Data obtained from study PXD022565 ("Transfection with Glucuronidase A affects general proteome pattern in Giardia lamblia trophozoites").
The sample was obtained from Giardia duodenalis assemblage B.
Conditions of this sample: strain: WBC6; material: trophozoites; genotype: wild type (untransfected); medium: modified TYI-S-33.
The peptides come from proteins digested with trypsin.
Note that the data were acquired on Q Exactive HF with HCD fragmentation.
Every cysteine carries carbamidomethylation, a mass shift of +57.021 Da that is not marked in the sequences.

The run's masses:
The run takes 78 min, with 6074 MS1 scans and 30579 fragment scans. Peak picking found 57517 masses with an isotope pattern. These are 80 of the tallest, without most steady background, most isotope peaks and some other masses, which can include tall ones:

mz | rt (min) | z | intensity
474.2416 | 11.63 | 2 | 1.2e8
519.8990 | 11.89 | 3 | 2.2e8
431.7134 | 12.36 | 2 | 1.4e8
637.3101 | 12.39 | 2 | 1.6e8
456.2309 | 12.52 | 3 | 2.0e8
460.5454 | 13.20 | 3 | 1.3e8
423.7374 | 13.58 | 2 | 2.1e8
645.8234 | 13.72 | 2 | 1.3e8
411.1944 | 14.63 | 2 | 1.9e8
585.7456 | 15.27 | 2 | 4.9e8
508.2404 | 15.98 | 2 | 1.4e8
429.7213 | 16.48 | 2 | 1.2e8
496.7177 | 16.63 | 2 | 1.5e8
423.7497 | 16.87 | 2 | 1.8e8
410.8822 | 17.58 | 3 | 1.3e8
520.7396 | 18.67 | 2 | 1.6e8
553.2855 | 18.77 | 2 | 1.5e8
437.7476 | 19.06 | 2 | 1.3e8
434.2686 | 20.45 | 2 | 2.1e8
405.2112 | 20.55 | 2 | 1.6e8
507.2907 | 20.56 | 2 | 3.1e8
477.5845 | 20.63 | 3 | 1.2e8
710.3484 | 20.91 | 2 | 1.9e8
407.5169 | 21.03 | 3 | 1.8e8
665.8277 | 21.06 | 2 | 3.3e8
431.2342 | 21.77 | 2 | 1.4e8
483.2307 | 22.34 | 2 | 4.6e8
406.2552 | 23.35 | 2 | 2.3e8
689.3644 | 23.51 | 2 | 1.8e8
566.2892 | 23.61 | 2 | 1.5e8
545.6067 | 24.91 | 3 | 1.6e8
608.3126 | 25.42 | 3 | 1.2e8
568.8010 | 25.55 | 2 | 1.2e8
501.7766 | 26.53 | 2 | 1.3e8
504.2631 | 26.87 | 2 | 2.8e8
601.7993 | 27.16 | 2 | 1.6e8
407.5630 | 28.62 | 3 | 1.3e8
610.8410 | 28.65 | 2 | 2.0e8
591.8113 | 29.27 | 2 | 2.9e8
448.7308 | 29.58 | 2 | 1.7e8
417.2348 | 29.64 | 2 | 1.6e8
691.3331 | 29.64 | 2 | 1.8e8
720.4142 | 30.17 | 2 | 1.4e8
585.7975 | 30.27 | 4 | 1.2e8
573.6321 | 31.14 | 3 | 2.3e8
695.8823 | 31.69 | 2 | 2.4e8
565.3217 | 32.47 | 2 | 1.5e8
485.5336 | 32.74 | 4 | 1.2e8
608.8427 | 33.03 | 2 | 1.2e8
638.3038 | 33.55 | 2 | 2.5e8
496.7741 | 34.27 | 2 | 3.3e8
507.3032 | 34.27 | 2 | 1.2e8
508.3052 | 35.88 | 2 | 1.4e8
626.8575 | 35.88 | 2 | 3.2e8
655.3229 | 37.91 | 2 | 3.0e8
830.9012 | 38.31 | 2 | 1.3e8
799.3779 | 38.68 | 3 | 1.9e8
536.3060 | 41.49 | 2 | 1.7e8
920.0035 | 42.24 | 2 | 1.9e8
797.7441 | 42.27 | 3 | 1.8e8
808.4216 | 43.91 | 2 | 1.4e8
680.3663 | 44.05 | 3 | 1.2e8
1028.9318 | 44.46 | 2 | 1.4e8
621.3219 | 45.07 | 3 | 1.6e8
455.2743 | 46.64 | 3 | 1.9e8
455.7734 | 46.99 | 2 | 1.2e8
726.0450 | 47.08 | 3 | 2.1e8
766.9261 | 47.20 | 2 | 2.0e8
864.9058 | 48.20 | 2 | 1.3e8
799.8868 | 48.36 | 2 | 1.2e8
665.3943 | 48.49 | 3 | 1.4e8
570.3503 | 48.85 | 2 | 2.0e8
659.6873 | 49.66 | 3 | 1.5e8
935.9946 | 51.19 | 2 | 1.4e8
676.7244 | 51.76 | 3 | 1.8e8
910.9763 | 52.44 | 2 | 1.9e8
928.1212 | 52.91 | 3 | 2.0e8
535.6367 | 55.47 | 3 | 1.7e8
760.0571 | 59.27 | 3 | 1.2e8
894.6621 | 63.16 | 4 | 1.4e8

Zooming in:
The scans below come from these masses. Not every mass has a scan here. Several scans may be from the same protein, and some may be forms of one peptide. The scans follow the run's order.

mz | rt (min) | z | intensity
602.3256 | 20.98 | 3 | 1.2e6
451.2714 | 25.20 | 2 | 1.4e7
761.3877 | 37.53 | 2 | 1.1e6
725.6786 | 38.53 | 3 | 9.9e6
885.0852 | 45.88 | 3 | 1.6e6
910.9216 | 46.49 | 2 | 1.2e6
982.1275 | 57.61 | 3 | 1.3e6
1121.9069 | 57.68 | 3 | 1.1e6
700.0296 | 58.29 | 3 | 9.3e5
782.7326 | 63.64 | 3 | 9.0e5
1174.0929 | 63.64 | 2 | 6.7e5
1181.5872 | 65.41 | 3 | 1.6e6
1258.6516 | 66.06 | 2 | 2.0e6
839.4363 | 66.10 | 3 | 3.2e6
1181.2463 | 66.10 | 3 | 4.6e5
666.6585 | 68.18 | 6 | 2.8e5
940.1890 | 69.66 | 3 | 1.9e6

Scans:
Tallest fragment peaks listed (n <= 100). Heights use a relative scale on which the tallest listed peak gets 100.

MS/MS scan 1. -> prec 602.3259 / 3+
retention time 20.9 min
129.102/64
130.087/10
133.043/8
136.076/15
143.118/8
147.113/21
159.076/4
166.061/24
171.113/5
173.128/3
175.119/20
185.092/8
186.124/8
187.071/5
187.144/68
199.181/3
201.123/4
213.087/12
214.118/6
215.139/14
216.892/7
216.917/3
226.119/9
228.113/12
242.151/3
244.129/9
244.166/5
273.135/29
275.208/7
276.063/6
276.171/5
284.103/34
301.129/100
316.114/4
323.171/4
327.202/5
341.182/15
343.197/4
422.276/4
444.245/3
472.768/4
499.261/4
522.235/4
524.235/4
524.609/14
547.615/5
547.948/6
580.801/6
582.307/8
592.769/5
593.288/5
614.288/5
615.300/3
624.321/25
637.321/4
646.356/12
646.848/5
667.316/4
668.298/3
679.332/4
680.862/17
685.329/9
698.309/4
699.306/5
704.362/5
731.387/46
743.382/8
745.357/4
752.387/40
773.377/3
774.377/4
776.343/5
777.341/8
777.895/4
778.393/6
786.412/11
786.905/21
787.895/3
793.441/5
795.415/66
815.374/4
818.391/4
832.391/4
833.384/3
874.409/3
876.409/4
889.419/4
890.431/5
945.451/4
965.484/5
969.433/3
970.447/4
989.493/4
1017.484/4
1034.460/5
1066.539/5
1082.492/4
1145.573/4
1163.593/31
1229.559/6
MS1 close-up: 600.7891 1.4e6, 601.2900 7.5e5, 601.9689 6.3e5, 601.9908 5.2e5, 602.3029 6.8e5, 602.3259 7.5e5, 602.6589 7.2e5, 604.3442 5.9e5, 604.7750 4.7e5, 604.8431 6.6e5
Assigned peaks: y1 (175.119) | y7^2 (472.768) | y9^2 (580.801) | y10^2 (624.321) | y11^2 (680.862) | y13^2 (795.415) | b2 (215.139) | b3 (343.197) | b4 (444.245) | b7 (731.387) | b10 (1145.573) | y13-18^2 (786.412) | y13-17^2 (786.905) | a2 (187.144)
Peptide matches:
1) TLQTISSERENELKR picked at isotope +1 - confident, 99%

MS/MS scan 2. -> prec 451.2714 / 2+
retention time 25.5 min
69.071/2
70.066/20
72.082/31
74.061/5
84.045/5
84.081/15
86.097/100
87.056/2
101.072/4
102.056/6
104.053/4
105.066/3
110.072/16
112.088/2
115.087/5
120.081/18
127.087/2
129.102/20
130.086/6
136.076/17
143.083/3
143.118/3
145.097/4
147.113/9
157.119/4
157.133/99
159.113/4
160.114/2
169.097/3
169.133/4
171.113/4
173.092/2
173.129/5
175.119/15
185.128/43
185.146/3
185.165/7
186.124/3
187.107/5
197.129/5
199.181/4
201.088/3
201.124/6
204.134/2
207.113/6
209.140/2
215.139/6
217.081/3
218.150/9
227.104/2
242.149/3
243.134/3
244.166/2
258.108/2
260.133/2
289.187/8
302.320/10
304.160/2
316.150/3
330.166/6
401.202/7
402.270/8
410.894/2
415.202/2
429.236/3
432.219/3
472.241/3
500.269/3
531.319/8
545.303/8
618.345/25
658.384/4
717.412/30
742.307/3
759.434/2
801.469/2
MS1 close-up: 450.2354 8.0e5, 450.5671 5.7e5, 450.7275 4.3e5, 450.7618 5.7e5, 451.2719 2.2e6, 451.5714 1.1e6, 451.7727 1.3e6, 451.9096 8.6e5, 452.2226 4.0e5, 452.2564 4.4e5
Assigned peaks: y1 (147.113) | y2 (218.150) | y3 (289.187) | y4 (402.270) | y5 (531.319) | y6 (618.345) | y7 (717.412) | b2 (185.128) | b5 (500.269) | y1-18 (129.102) | y1-17 (130.086) | y2-17 (201.124) | a2 (157.133) | AA-28 internal (115.087) | AA internal (143.083) | VS-28 internal (159.113) | VS-18 internal (169.097) | VS internal (187.107) | EL-28 internal (215.139) | SE internal (217.081) | EL internal (243.134) | VSE internal (316.150) | SEL internal (330.166) | SELA internal (401.202) | IVSE internal (429.236) | immonium V (72.082) | immonium E-18 (84.045) | immonium K-17 (84.081) | immonium L/I (86.097) | immonium E (102.056)
Peptide matches:
1) AIVSELAAK - confident, 99%

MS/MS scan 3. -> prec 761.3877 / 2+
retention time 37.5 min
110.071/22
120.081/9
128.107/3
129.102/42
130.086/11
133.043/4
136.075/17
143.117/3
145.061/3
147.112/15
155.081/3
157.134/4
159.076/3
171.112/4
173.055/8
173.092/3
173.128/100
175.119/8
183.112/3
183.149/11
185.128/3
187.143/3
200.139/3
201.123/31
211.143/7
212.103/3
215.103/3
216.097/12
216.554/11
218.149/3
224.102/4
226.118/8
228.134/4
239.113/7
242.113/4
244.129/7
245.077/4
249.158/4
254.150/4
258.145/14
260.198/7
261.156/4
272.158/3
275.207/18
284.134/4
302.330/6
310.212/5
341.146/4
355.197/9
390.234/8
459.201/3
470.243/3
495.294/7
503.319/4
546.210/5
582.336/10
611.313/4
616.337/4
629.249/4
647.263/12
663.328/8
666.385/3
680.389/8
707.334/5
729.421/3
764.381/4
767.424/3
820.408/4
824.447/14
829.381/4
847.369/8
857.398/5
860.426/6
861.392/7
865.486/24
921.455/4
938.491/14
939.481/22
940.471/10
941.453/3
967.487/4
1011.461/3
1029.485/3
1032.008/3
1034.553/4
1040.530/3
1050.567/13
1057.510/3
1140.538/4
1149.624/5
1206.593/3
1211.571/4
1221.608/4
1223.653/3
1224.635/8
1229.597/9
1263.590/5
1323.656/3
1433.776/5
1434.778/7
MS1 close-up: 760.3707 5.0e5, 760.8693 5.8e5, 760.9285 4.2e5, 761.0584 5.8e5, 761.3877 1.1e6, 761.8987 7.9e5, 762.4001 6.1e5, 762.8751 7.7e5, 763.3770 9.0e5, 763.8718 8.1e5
Assigned peaks: none
Peptide matches: unknown

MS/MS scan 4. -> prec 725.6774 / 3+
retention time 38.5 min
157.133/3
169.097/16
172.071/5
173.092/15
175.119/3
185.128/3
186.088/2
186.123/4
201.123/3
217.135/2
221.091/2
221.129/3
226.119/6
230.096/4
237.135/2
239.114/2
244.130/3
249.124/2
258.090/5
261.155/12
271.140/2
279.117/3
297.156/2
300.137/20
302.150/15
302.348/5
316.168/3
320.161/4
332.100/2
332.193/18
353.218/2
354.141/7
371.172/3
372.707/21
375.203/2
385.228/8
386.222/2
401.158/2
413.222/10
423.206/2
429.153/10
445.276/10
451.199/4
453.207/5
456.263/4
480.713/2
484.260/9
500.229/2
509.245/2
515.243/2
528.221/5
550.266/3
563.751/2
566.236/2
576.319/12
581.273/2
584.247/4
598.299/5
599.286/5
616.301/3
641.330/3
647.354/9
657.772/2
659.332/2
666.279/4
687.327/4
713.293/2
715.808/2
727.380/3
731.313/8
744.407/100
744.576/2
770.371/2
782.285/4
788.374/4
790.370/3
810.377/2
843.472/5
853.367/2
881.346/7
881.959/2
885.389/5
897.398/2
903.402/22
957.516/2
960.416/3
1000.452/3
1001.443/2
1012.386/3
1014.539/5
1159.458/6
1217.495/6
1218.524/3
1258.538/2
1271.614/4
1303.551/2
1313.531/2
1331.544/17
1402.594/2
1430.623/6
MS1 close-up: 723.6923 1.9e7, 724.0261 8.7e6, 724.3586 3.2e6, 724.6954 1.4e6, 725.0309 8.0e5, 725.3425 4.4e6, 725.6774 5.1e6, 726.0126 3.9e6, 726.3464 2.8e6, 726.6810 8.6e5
Assigned peaks: y2 (261.155) | y3 (332.193) | y4 (445.276) | y5 (576.319) | y6 (647.354) | y7 (744.407) | y7^2 (372.707) | y8 (843.472) | y9 (957.516) | y10 (1014.539) | y12 (1271.614) | b2 (173.092) | b3 (320.161) | b4 (451.199) | b5 (550.266) | b6 (687.327) | b7 (788.374) | b8 (903.402) | b9 (1000.452) | b11 (1217.495) | b12 (1331.544) | b12^2 (666.279) | b13 (1430.623) | b13^2 (715.808) | y2-17 (244.130) | y7-17 (727.380) | b3-18 (302.150) | b7-18 (770.371) | b8-18 (885.389) | b12-18 (1313.531) | b12-17^2 (657.772) | a4 (423.206) | a6 (659.332) | a12 (1303.551) | IA-28 internal (157.133) | PA internal (169.097) | GN internal (172.071) | IA internal (185.128) | AN internal (186.088) | TF-28 internal (221.129) | PC-28 internal (230.096) | VH internal (237.135) | HT internal (239.114) | TF internal (249.124) | PC internal (258.090) | GNV internal (271.140) | FM internal (279.117) | PAM internal (300.137) | AMI internal (316.168) | CGN internal (332.100) | HTD internal (354.141) | PAMI internal (413.222) | PCGN internal (429.153) | VHTD internal (453.207) | PAMIA internal (484.260) | FMVH internal (515.243) | PCGNV internal (528.221) | PAMIAN internal (598.299)
Peptide matches:
1) ATFMVHTDPCGNVPAMIANK picked at isotope +1 - confident, 99%

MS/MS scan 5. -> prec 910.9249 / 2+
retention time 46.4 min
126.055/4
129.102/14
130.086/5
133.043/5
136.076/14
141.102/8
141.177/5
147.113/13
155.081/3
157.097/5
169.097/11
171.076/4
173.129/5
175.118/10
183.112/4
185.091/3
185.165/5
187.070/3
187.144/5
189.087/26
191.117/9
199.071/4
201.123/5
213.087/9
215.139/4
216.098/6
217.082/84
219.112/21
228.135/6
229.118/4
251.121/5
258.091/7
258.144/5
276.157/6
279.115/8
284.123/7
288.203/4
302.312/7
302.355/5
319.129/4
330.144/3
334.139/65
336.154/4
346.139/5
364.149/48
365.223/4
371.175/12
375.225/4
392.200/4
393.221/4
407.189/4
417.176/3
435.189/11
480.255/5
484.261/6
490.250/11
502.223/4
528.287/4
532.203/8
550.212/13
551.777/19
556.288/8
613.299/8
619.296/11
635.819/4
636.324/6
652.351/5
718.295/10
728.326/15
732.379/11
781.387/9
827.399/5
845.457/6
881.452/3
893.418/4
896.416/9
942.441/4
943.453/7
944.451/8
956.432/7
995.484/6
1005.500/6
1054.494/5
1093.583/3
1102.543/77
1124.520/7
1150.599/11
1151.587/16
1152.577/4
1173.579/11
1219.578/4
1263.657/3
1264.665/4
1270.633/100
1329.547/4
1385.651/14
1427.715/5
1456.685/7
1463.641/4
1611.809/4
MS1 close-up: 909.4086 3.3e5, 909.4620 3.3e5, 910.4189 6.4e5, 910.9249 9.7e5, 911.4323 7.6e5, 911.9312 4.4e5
Assigned peaks: y1 (147.113) | y2 (276.157) | y3 (375.225) | y4 (490.250) | y5 (619.296) | y6 (732.379) | y7 (845.457) | y8 (1005.500) | y9 (1102.543) | y9^2 (551.777) | y10 (1173.579) | y11 (1270.633) | y11^2 (635.819) | y12 (1385.651) | y13 (1456.685) | b2 (217.082) | b3 (364.149) | b4 (435.189) | b5 (550.212) | b7 (718.295) | y1-18 (129.102) | y1-17 (130.086) | y2-18 (258.144) | b2-18 (199.071) | b3-18 (346.139) | b4-18 (417.176) | b5-18 (532.203) | a2 (189.087) | a3 (336.154) | a4 (407.189) | PA-28 internal (141.102) | PA internal (169.097) | DP-28 internal (185.091) | AD internal (187.070) | FA-28 internal (191.117) | VE-28 internal (201.123) | DP internal (213.087) | FA internal (219.112) | VE internal (229.118) | PC internal (258.091) | ADP internal (284.123) | FAD internal (334.139) | PCL internal (371.175) | PCLL internal (484.261) | PCLLE internal (613.299) | PAPCLL internal (652.351) | PCLLED internal (728.326) | immonium C(cam) (133.043) | y11^2 isotope (636.324)
Peptide matches:
1) SEFADPAPCLLEDVEK picked at isotope +1 - confident, 99%

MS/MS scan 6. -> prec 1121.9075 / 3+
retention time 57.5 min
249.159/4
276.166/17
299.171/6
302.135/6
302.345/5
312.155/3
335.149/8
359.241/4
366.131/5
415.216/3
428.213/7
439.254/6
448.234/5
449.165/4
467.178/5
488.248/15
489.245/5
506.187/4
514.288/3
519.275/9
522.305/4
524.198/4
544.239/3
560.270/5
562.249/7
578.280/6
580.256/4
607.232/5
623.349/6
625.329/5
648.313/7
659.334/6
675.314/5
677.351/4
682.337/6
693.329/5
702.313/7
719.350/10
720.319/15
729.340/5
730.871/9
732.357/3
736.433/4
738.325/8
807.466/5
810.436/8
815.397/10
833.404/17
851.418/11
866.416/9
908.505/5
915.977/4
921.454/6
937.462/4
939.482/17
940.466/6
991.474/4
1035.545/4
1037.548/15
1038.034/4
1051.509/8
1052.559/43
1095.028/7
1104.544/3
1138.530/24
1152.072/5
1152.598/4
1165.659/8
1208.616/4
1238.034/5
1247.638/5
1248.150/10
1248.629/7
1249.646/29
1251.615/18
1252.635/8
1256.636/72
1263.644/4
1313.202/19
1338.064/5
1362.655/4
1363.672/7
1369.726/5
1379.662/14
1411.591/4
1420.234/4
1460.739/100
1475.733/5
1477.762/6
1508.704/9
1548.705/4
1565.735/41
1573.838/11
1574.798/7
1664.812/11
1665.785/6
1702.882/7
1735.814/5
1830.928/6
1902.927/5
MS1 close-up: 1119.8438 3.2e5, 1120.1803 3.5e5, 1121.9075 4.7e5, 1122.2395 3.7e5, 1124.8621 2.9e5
Assigned peaks: y3 (359.241) | y4 (522.305) | y5 (623.349) | y6 (736.433) | y7 (807.466) | y8 (908.505) | y9 (1037.548) | y9^2 (519.275) | y10 (1152.598) | y11 (1249.646) | y11^2 (625.329) | y12 (1363.672) | y12^2 (682.337) | y13 (1460.739) | y13^2 (730.871) | y14 (1573.838) | y15 (1702.882) | y16 (1830.928) | y16^2 (915.977) | y19^2 (1095.028) | y22^2 (1256.636) | y23^2 (1313.202) | y24^2 (1369.726) | y25^2 (1420.234) | y26^2 (1477.762) | b5 (524.198) | b7 (738.325) | b8 (851.418) | y22-18^2 (1247.638) | y22-17^2 (1248.150) | b5-18 (506.187) | b6-18 (607.232) | b7-18 (720.319) | b8-18 (833.404) | ETA internal (302.135) | SYD internal (366.131) | ETAL internal (415.216) | PLLD internal (439.254) | TSYD internal (467.178)
Peptide matches:
1) GTSYDTLLPLLDNEKEIPNPDETALTYAIR picked at isotope +1 - confident, 99%

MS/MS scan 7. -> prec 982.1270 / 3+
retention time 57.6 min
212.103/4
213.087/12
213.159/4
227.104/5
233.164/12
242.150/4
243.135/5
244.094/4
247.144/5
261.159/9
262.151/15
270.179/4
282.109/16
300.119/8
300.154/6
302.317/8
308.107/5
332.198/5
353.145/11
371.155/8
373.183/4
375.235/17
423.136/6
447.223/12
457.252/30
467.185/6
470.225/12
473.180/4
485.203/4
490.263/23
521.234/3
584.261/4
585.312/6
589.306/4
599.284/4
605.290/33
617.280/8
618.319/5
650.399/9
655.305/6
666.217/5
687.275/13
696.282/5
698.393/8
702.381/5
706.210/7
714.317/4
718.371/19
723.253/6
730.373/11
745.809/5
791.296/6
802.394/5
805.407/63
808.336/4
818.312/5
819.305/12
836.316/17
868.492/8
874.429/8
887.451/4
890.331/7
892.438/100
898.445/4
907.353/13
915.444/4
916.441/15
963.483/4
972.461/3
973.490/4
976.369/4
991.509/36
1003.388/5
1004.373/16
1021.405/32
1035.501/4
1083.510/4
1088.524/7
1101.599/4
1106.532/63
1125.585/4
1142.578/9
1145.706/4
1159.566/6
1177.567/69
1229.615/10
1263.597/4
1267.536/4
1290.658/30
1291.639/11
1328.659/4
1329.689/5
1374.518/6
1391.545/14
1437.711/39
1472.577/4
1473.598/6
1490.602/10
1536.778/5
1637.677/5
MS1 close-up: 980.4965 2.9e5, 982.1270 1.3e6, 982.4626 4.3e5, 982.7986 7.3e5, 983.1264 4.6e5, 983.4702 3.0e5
Assigned peaks: none
Peptide matches: unidentified

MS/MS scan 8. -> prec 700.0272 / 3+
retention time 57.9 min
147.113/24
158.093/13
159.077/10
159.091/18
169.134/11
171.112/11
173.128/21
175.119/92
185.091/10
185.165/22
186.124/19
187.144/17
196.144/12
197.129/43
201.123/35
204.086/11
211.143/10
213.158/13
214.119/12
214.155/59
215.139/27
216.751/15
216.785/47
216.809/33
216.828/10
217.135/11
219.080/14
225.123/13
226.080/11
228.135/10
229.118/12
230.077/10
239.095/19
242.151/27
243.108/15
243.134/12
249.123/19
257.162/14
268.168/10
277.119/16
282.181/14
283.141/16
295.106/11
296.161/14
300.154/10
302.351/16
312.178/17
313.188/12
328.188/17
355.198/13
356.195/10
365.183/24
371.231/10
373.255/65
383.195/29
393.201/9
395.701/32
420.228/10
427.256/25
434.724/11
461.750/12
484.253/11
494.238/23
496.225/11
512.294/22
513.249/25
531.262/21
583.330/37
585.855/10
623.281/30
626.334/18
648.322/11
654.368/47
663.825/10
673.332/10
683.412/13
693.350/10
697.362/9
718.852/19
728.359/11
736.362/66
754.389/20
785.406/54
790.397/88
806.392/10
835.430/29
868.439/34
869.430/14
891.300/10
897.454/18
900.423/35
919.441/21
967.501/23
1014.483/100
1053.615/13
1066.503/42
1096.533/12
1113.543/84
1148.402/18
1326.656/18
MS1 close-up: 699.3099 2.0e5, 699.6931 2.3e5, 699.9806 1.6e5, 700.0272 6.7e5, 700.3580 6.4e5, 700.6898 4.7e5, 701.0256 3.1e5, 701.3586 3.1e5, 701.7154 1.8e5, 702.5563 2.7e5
Assigned peaks: y1 (175.119) | y2 (312.178) | y4 (512.294) | y5 (583.330) | y6 (654.368) | y7 (785.406) | y7^2 (393.201) | y8 (900.423) | y9 (1014.483) | y10 (1113.543) | y12 (1326.656) | y12^2 (663.825) | b2 (242.151) | b3 (313.188) | b5 (531.262) | y1-17 (158.093) | y10-17 (1096.533) | y13-18^2 (718.852) | b2-17 (225.123) | b3-17 (296.161) | b4-17 (383.195) | b5-18 (513.249) | b6-18 (626.334) | b7-18 (754.389) | b8-18 (868.439) | b8-17 (869.430) | b9-18 (967.501) | a2 (214.155) | LQN internal (356.195)
Peptide matches:
1) QIASMLQNVVNDMAATVHR - fairly confident, 90%

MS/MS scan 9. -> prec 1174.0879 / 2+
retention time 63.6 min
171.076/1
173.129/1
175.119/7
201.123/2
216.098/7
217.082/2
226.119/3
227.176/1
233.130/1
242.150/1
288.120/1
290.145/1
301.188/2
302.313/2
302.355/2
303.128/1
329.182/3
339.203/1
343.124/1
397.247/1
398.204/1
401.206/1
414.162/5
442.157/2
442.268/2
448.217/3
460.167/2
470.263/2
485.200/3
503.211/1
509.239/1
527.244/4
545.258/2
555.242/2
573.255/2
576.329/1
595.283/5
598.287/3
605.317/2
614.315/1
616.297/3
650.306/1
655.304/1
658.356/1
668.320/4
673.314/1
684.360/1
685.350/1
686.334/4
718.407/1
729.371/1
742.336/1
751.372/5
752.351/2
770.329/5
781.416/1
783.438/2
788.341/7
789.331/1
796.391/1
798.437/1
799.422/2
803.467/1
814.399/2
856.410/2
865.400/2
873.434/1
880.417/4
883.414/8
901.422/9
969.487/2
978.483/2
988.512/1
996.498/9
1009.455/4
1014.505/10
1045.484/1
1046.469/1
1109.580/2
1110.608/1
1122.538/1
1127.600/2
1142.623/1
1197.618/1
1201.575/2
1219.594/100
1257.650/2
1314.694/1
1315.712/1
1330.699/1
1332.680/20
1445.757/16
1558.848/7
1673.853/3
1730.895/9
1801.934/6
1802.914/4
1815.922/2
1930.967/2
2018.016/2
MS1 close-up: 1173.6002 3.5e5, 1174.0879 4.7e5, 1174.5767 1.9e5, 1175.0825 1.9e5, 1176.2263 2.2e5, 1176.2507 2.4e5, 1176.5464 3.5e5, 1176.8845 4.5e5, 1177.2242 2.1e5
Assigned peaks: y1 (175.119) | y2 (290.145) | y4 (448.217) | y5 (595.283) | y7 (751.372) | y8 (880.417) | y9 (1009.455) | y10 (1122.538) | y11 (1219.594) | y12 (1332.680) | y13 (1445.757) | y14 (1558.848) | y15 (1673.853) | y16 (1730.895) | y17 (1801.934) | y18 (1930.967) | y19 (2018.016) | b3 (216.098) | b4 (329.182) | b6 (545.258) | b7 (616.297) | b8 (673.314) | b9 (788.341) | b10 (901.422) | b11 (1014.505) | b12 (1127.600) | y11-18 (1201.575) | b5-18 (398.204) | b6-18 (527.244) | b7-18 (598.287) | b8-18 (655.304) | b9-18 (770.329) | b10-18 (883.414) | b11-18 (996.498) | b12-18 (1109.580) | a4 (301.188) | a10 (873.434) | LS-28 internal (173.129) | LS internal (201.123) | SE internal (217.082) | LL internal (227.176) | GAL internal (242.150) | SEA internal (288.120) | ALSE internal (401.206)
Peptide matches:
1) SGALSEAGDLLIPIEEGVFSADR picked at isotope +1 - fairly confident, 90%

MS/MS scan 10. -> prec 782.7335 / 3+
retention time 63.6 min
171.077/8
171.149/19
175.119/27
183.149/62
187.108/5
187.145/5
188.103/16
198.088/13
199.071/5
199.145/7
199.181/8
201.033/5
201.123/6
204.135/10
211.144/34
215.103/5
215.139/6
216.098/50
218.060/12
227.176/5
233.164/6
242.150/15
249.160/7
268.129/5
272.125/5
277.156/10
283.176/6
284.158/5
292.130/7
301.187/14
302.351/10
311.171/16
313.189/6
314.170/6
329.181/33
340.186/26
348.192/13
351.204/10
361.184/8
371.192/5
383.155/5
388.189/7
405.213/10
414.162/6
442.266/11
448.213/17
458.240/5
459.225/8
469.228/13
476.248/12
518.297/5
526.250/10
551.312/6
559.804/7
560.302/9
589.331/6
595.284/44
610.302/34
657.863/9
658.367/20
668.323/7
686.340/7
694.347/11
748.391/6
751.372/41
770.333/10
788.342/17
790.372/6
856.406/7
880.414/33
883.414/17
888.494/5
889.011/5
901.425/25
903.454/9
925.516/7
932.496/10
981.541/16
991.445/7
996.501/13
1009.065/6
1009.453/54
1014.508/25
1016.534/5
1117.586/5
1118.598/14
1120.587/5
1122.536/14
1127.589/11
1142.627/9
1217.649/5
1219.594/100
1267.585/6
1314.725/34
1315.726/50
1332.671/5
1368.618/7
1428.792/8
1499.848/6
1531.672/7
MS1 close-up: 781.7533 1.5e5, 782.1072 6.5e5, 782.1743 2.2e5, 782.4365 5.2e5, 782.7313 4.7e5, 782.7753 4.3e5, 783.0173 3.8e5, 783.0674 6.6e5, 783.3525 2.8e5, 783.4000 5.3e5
Assigned peaks: y1 (175.119) | y3 (361.184) | y4 (448.213) | y5 (595.284) | y6 (694.347) | y7 (751.372) | y8 (880.414) | y9 (1009.453) | y10 (1122.536) | y11 (1219.594) | y11^2 (610.302) | y12 (1332.671) | b3 (216.098) | b4 (329.181) | b9 (788.342) | b10 (901.425) | b11 (1014.508) | b12 (1127.589) | y9-18 (991.445) | b3-18 (198.088) | b4-18 (311.171) | b9-18 (770.333) | b10-18 (883.414) | b11-18 (996.501) | a3 (188.103) | a4 (301.187) | IP-28 internal (183.149) | LL-28 internal (199.181) | LS internal (201.123) | IP internal (211.144) | LL internal (227.176) | GAL internal (242.150) | PIE internal (340.186) | VFSA internal (405.213) | PIEE internal (469.228) | PIEEG internal (526.250)
Peptide matches:
1) SGALSEAGDLLIPIEEGVFSADR - confident, 99%
Probably co-isolated: NTLLQYIAIPVHGPYLSLFGK, charge 3, m/z 782.11; its peaks: y2 (204.135) | y3 (351.204) | b4 (442.266) | y9 (981.541) | y10 (1118.598) | y12 (1314.725)

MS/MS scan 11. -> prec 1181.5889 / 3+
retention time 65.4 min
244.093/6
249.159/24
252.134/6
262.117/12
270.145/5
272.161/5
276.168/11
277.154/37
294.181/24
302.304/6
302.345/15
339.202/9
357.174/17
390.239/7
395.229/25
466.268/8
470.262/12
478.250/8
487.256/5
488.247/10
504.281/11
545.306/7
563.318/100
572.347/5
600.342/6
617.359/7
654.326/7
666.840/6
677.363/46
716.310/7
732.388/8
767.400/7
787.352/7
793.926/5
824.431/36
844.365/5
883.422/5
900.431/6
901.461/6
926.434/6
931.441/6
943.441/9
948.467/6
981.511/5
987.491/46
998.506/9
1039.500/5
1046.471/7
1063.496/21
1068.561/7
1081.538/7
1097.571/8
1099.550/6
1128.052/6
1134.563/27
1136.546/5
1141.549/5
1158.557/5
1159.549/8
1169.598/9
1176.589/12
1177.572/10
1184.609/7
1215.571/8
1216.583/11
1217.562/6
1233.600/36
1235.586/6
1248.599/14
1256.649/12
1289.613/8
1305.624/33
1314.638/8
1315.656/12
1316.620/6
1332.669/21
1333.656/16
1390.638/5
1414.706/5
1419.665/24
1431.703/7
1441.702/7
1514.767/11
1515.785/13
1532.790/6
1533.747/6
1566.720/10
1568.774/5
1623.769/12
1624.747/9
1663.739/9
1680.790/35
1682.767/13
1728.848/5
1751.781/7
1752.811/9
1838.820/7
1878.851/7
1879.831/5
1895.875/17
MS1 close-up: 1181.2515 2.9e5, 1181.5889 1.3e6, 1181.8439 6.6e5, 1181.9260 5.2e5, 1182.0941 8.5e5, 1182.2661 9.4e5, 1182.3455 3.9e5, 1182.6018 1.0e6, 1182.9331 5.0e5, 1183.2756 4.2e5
Assigned peaks: y2 (294.181) | y3 (395.229) | y4 (466.268) | y5 (563.318) | y6 (677.363) | y7 (824.431) | y8 (987.491) | y9 (1134.563) | y10 (1248.599) | y11 (1305.624) | y12 (1419.665) | y13 (1566.720) | y14 (1623.769) | y15 (1680.790) | y18 (1895.875) | b2 (277.154) | b3 (390.239) | b4 (504.281) | b5 (617.359) | b6 (732.388) | b8 (948.467) | b9 (1063.496) | b10 (1176.589) | b11 (1233.600) | b12 (1332.669) | b14 (1532.790) | y5-18 (545.306) | y15-17 (1663.739) | y18-17 (1878.851) | b4-17 (487.256) | b5-17 (600.342) | b8-17 (931.441) | b9-17 (1046.471) | b10-18 (1158.557) | b10-17 (1159.549) | b11-18 (1215.571) | b11-17 (1216.583) | b12-17 (1315.656) | b13-17 (1414.706) | b14-18 (1514.767) | a2 (249.159) | PAT-18 internal (252.134) | FN internal (262.117) | PAT internal (270.145) | TIG internal (272.161)
Peptide matches:
1) YLLNLDSEDLGVVTIGSAGGFNGNFYFNPATFK picked at isotope +2 - confident, 99%

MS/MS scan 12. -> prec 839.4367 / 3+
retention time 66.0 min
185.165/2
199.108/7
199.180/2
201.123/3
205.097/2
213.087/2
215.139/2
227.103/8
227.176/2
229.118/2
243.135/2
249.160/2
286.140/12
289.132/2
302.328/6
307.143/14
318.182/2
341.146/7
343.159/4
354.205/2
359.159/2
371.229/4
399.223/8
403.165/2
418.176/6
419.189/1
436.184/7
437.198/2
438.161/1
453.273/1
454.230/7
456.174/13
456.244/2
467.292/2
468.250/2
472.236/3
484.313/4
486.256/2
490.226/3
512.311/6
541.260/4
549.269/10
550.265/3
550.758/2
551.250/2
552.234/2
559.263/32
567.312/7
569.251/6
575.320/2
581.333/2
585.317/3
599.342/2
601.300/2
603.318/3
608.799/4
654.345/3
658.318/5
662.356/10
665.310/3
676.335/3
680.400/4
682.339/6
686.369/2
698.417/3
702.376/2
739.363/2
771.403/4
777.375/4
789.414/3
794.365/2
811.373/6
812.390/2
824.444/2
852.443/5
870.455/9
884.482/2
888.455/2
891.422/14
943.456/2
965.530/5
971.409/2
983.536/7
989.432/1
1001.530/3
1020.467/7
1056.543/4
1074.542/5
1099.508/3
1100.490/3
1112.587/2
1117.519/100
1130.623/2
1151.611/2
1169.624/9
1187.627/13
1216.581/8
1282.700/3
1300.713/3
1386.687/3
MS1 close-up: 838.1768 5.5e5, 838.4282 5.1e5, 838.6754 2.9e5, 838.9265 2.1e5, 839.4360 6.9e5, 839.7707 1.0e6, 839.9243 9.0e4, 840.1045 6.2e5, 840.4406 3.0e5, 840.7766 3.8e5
Assigned peaks: y2 (307.143) | y3 (436.184) | y4 (549.269) | y5 (662.356) | y6 (777.375) | y7 (891.422) | y8 (1020.467) | y9 (1117.519) | y9^2 (559.263) | y10 (1216.581) | y10^2 (608.799) | y12 (1386.687) | b3 (286.140) | b4 (399.223) | b5 (512.311) | b6 (599.342) | b7 (698.417) | b9 (870.455) | b10 (983.536) | b11 (1130.623) | b12 (1187.627) | b13 (1300.713) | y2-18 (289.132) | y3-18 (418.176) | y9-18 (1099.508) | y9-17 (1100.490) | y9-18^2 (550.265) | y9-17^2 (550.758) | b6-18 (581.333) | b7-18 (680.400) | b9-18 (852.443) | b10-18 (965.530) | b11-18 (1112.587) | b12-18 (1169.624) | b13-18 (1282.700) | a4 (371.229) | a5 (484.313) | PE-28 internal (199.108) | LL-28 internal (199.180) | LS internal (201.123) | FG internal (205.097) | LE-28 internal (215.139) | PE internal (227.103) | LL internal (227.176) | DL internal (229.118) | LE internal (243.135) | IFG internal (318.182) | PEN internal (341.146) | NDL internal (343.159) | SVGD internal (359.159) | LEC internal (403.165) | PEND internal (456.174) | NDLL internal (456.244) | PENDLL internal (682.339)
Peptide matches:
1) LGDLLSVGDIFGIVPENDLLECK - confident, 99%

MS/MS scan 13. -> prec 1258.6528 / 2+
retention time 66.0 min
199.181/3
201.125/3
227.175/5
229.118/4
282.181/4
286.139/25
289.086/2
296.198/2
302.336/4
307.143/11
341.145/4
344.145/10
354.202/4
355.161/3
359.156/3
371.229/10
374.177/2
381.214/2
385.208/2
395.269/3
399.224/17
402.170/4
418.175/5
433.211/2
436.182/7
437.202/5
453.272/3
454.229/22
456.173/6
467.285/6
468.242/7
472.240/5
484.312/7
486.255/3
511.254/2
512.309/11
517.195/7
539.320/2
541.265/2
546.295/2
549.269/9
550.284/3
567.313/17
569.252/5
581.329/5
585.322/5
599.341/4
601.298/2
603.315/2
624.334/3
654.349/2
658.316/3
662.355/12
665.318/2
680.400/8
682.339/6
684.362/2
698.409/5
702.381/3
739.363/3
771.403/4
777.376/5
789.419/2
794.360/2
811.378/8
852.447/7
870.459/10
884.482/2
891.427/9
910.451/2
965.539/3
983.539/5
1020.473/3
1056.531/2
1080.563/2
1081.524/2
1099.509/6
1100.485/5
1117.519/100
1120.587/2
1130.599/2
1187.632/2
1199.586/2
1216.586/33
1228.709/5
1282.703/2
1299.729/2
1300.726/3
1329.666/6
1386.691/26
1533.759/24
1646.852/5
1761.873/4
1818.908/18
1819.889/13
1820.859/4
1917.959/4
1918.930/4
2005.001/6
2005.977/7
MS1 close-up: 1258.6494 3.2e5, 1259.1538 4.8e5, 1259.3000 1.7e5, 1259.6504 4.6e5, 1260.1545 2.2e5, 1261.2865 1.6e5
Same neutral mass as scan 12, in a different charge state and at about the same time. Shared peaks include that scan's y4, y5, y6, y7, y8, y9, y10 and y12.
Assigned peaks: y2 (307.143) | y3 (436.182) | y4 (549.269) | y5 (662.355) | y6 (777.376) | y7 (891.427) | y8 (1020.473) | y9 (1117.519) | y10 (1216.586) | y11 (1329.666) | y12 (1386.691) | y13 (1533.759) | y14 (1646.852) | y15 (1761.873) | y16 (1818.908) | y17 (1917.959) | y18 (2005.001) | b3 (286.139) | b4 (399.224) | b5 (512.309) | b6 (599.341) | b7 (698.409) | b9 (870.459) | b10 (983.539) | b11 (1130.599) | b12 (1187.632) | b13 (1300.726) | y3-18 (418.175) | y9-18 (1099.509) | y9-17 (1100.485) | b4-18 (381.214) | b6-18 (581.329) | b7-18 (680.400) | b9-18 (852.447) | b10-18 (965.539) | b13-18 (1282.703) | a4 (371.229) | a5 (484.312) | LL-28 internal (199.181) | LS internal (201.125) | LL internal (227.175) | DL internal (229.118) | PEN internal (341.145) | SVGD internal (359.156) | VGDI internal (385.208) | GDIF internal (433.211) | PEND internal (456.173) | PENDLL internal (682.339)
Peptide matches:
1) LGDLLSVGDIFGIVPENDLLECK - confident, 99%

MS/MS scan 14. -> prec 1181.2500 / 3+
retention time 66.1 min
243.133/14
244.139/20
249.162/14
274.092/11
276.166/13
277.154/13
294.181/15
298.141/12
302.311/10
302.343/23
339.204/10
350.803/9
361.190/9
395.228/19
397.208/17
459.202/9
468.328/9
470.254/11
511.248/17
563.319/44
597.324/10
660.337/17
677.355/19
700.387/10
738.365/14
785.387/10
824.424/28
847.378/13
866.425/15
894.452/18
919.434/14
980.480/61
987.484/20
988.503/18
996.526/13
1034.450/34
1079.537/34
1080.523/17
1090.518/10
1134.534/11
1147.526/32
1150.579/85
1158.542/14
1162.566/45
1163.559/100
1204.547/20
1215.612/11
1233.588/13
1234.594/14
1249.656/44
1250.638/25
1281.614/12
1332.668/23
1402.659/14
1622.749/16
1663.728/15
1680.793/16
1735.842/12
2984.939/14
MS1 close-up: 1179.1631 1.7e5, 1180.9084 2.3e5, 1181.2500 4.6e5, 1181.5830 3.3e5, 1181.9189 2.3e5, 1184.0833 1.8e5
Assigned peaks: y2 (294.181) | y3 (395.228) | y5 (563.319) | y6 (677.355) | y7 (824.424) | y8 (987.484) | y15 (1680.793) | b2 (277.154) | b11 (1233.588) | b12 (1332.668) | y6-17 (660.337) | y12-17 (1402.659) | y15-17 (1663.728) | b11-18 (1215.612) | a2 (249.162) | b11 isotope (1234.594)
Peptide matches:
1) YLLNLDSEDLGVVTIGSAGGFNGNFYFNPATFK picked at isotope +1 - fairly confident, 85%
Probably co-isolated: SRPQSESFDIGGFVDAIDEQLVAVNQNLNYSK, charge 3, m/z 1180.91; its peaks: b2 (244.139) | y3 (397.208) | y4 (511.248) | y8 (980.480) | b9 (1034.450) | y10 (1150.579) | y11 (1249.656) | b15 (1622.749)

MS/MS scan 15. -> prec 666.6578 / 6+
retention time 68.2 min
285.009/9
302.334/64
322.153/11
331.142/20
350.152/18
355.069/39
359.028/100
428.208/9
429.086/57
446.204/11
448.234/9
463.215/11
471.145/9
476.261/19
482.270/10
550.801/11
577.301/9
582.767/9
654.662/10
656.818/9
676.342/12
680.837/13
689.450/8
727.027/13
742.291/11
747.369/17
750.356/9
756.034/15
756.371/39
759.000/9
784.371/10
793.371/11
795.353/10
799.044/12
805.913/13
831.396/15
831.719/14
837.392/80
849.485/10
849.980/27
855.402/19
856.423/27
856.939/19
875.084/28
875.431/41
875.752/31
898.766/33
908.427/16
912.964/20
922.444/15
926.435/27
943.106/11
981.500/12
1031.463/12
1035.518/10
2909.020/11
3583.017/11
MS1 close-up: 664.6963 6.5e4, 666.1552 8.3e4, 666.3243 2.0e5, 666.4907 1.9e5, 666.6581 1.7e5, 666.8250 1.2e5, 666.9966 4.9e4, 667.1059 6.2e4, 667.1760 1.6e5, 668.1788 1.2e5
Assigned peaks: y8^2 (482.270) | y9^2 (550.801) | y11^2 (680.837) | y13^2 (805.913) | y14^2 (856.423) | y15^2 (912.964) | y16^2 (981.500) | y18^3 (727.027) | y19^3 (756.034) | y20^3 (799.044) | y21^3 (837.392) | y22^3 (875.084) | y23^3 (898.766) | b2 (350.152) | b6 (784.371) | b7 (855.402) | b8 (926.435) | b8-18 (908.427) | a2 (322.153) | a6 (756.371) | AGMA internal (331.142)
Peptide matches:
1) YWLSYAAAIAGMAIDESGCHLTHLMEHTLSAYRPR picked at isotope +3 - confident, 99%

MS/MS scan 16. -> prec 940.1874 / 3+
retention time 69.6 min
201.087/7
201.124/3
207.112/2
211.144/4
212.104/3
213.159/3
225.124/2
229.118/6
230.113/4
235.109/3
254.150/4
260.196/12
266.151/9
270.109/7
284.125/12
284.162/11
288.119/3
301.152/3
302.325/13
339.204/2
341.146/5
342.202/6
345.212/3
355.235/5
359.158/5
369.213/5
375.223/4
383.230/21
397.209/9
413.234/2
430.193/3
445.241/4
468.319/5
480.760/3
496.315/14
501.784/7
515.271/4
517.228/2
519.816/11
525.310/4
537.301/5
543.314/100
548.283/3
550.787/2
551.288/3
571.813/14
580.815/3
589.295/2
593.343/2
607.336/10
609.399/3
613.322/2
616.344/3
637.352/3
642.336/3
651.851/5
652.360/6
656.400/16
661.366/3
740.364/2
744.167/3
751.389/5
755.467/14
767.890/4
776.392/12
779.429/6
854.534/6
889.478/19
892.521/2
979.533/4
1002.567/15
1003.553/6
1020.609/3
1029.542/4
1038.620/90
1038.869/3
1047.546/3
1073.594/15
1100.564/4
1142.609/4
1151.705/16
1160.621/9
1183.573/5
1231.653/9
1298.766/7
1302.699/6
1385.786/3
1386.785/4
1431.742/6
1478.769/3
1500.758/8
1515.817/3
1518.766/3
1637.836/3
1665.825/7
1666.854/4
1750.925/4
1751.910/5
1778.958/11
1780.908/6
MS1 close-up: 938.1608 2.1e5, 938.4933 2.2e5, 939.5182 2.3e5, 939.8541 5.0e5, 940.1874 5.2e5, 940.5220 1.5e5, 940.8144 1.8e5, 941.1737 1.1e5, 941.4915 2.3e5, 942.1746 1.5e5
Assigned peaks: y2 (260.196) | y3 (375.223) | y5 (543.314) | y6 (656.400) | y7 (755.467) | y8 (854.534) | y10 (1038.620) | y10^2 (519.816) | y11 (1151.705) | y12 (1298.766) | y13 (1385.786) | b4 (548.283) | b5 (661.366) | b6 (776.392) | b7 (889.478) | b7^2 (445.241) | b8 (1002.567) | b8^2 (501.784) | b9 (1073.594) | b9^2 (537.301) | b10 (1160.621) | b10^2 (580.815) | b11 (1231.653) | b11^2 (616.344) | b12 (1302.699) | b12^2 (651.851) | b13 (1431.742) | b14 (1518.766) | b15 (1665.825) | b16 (1778.958) | y5-18 (525.310) | y10-18 (1020.609) | b10-18 (1142.609) | b10-18^2 (571.813) | b11-18^2 (607.336) | b14-18 (1500.758) | b14-17^2 (751.389) | a16 (1750.925) | AE internal (201.087) | EV-28 internal (201.124) | SF-28 internal (207.112) | LP internal (211.144) | ASA-18 internal (212.104) | VI internal (213.159) | EV internal (229.118) | ASA internal (230.113) | SF internal (235.109) | PSV-18 internal (266.151) | AES-18 internal (270.109) | PAD internal (284.125) | PSV internal (284.162) | AES internal (288.119) | ASAA internal (301.152) | EVI internal (342.202) | SAAE internal (359.158) | PSVV internal (383.230) | IPAD internal (397.209) | PSVVI internal (496.315) | y13 isotope (1386.785)
Peptide matches:
1) YREVIDILASAAESFLPSVVIPADLK picked at isotope +2 - confident, 99%

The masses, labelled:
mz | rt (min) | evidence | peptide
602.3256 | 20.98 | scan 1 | TLQTISSERENELKR picked at isotope +1
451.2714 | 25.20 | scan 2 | AIVSELAAK
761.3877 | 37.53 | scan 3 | no label
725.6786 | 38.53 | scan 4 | ATFMVHTDPCGNVPAMIANK picked at isotope +1
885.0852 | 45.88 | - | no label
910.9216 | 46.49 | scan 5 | SEFADPAPCLLEDVEK picked at isotope +1
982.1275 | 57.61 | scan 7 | no label
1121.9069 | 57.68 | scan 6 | GTSYDTLLPLLDNEKEIPNPDETALTYAIR picked at isotope +1
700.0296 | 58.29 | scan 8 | QIASMLQNVVNDMAATVHR
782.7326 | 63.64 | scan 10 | SGALSEAGDLLIPIEEGVFSADR
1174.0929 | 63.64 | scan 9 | SGALSEAGDLLIPIEEGVFSADR picked at isotope +1
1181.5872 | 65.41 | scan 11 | YLLNLDSEDLGVVTIGSAGGFNGNFYFNPATFK picked at isotope +2
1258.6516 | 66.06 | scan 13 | LGDLLSVGDIFGIVPENDLLECK
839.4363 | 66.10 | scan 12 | LGDLLSVGDIFGIVPENDLLECK
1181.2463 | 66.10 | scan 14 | YLLNLDSEDLGVVTIGSAGGFNGNFYFNPATFK picked at isotope +1
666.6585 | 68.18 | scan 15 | YWLSYAAAIAGMAIDESGCHLTHLMEHTLSAYRPR picked at isotope +3
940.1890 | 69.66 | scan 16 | YREVIDILASAAESFLPSVVIPADLK picked at isotope +2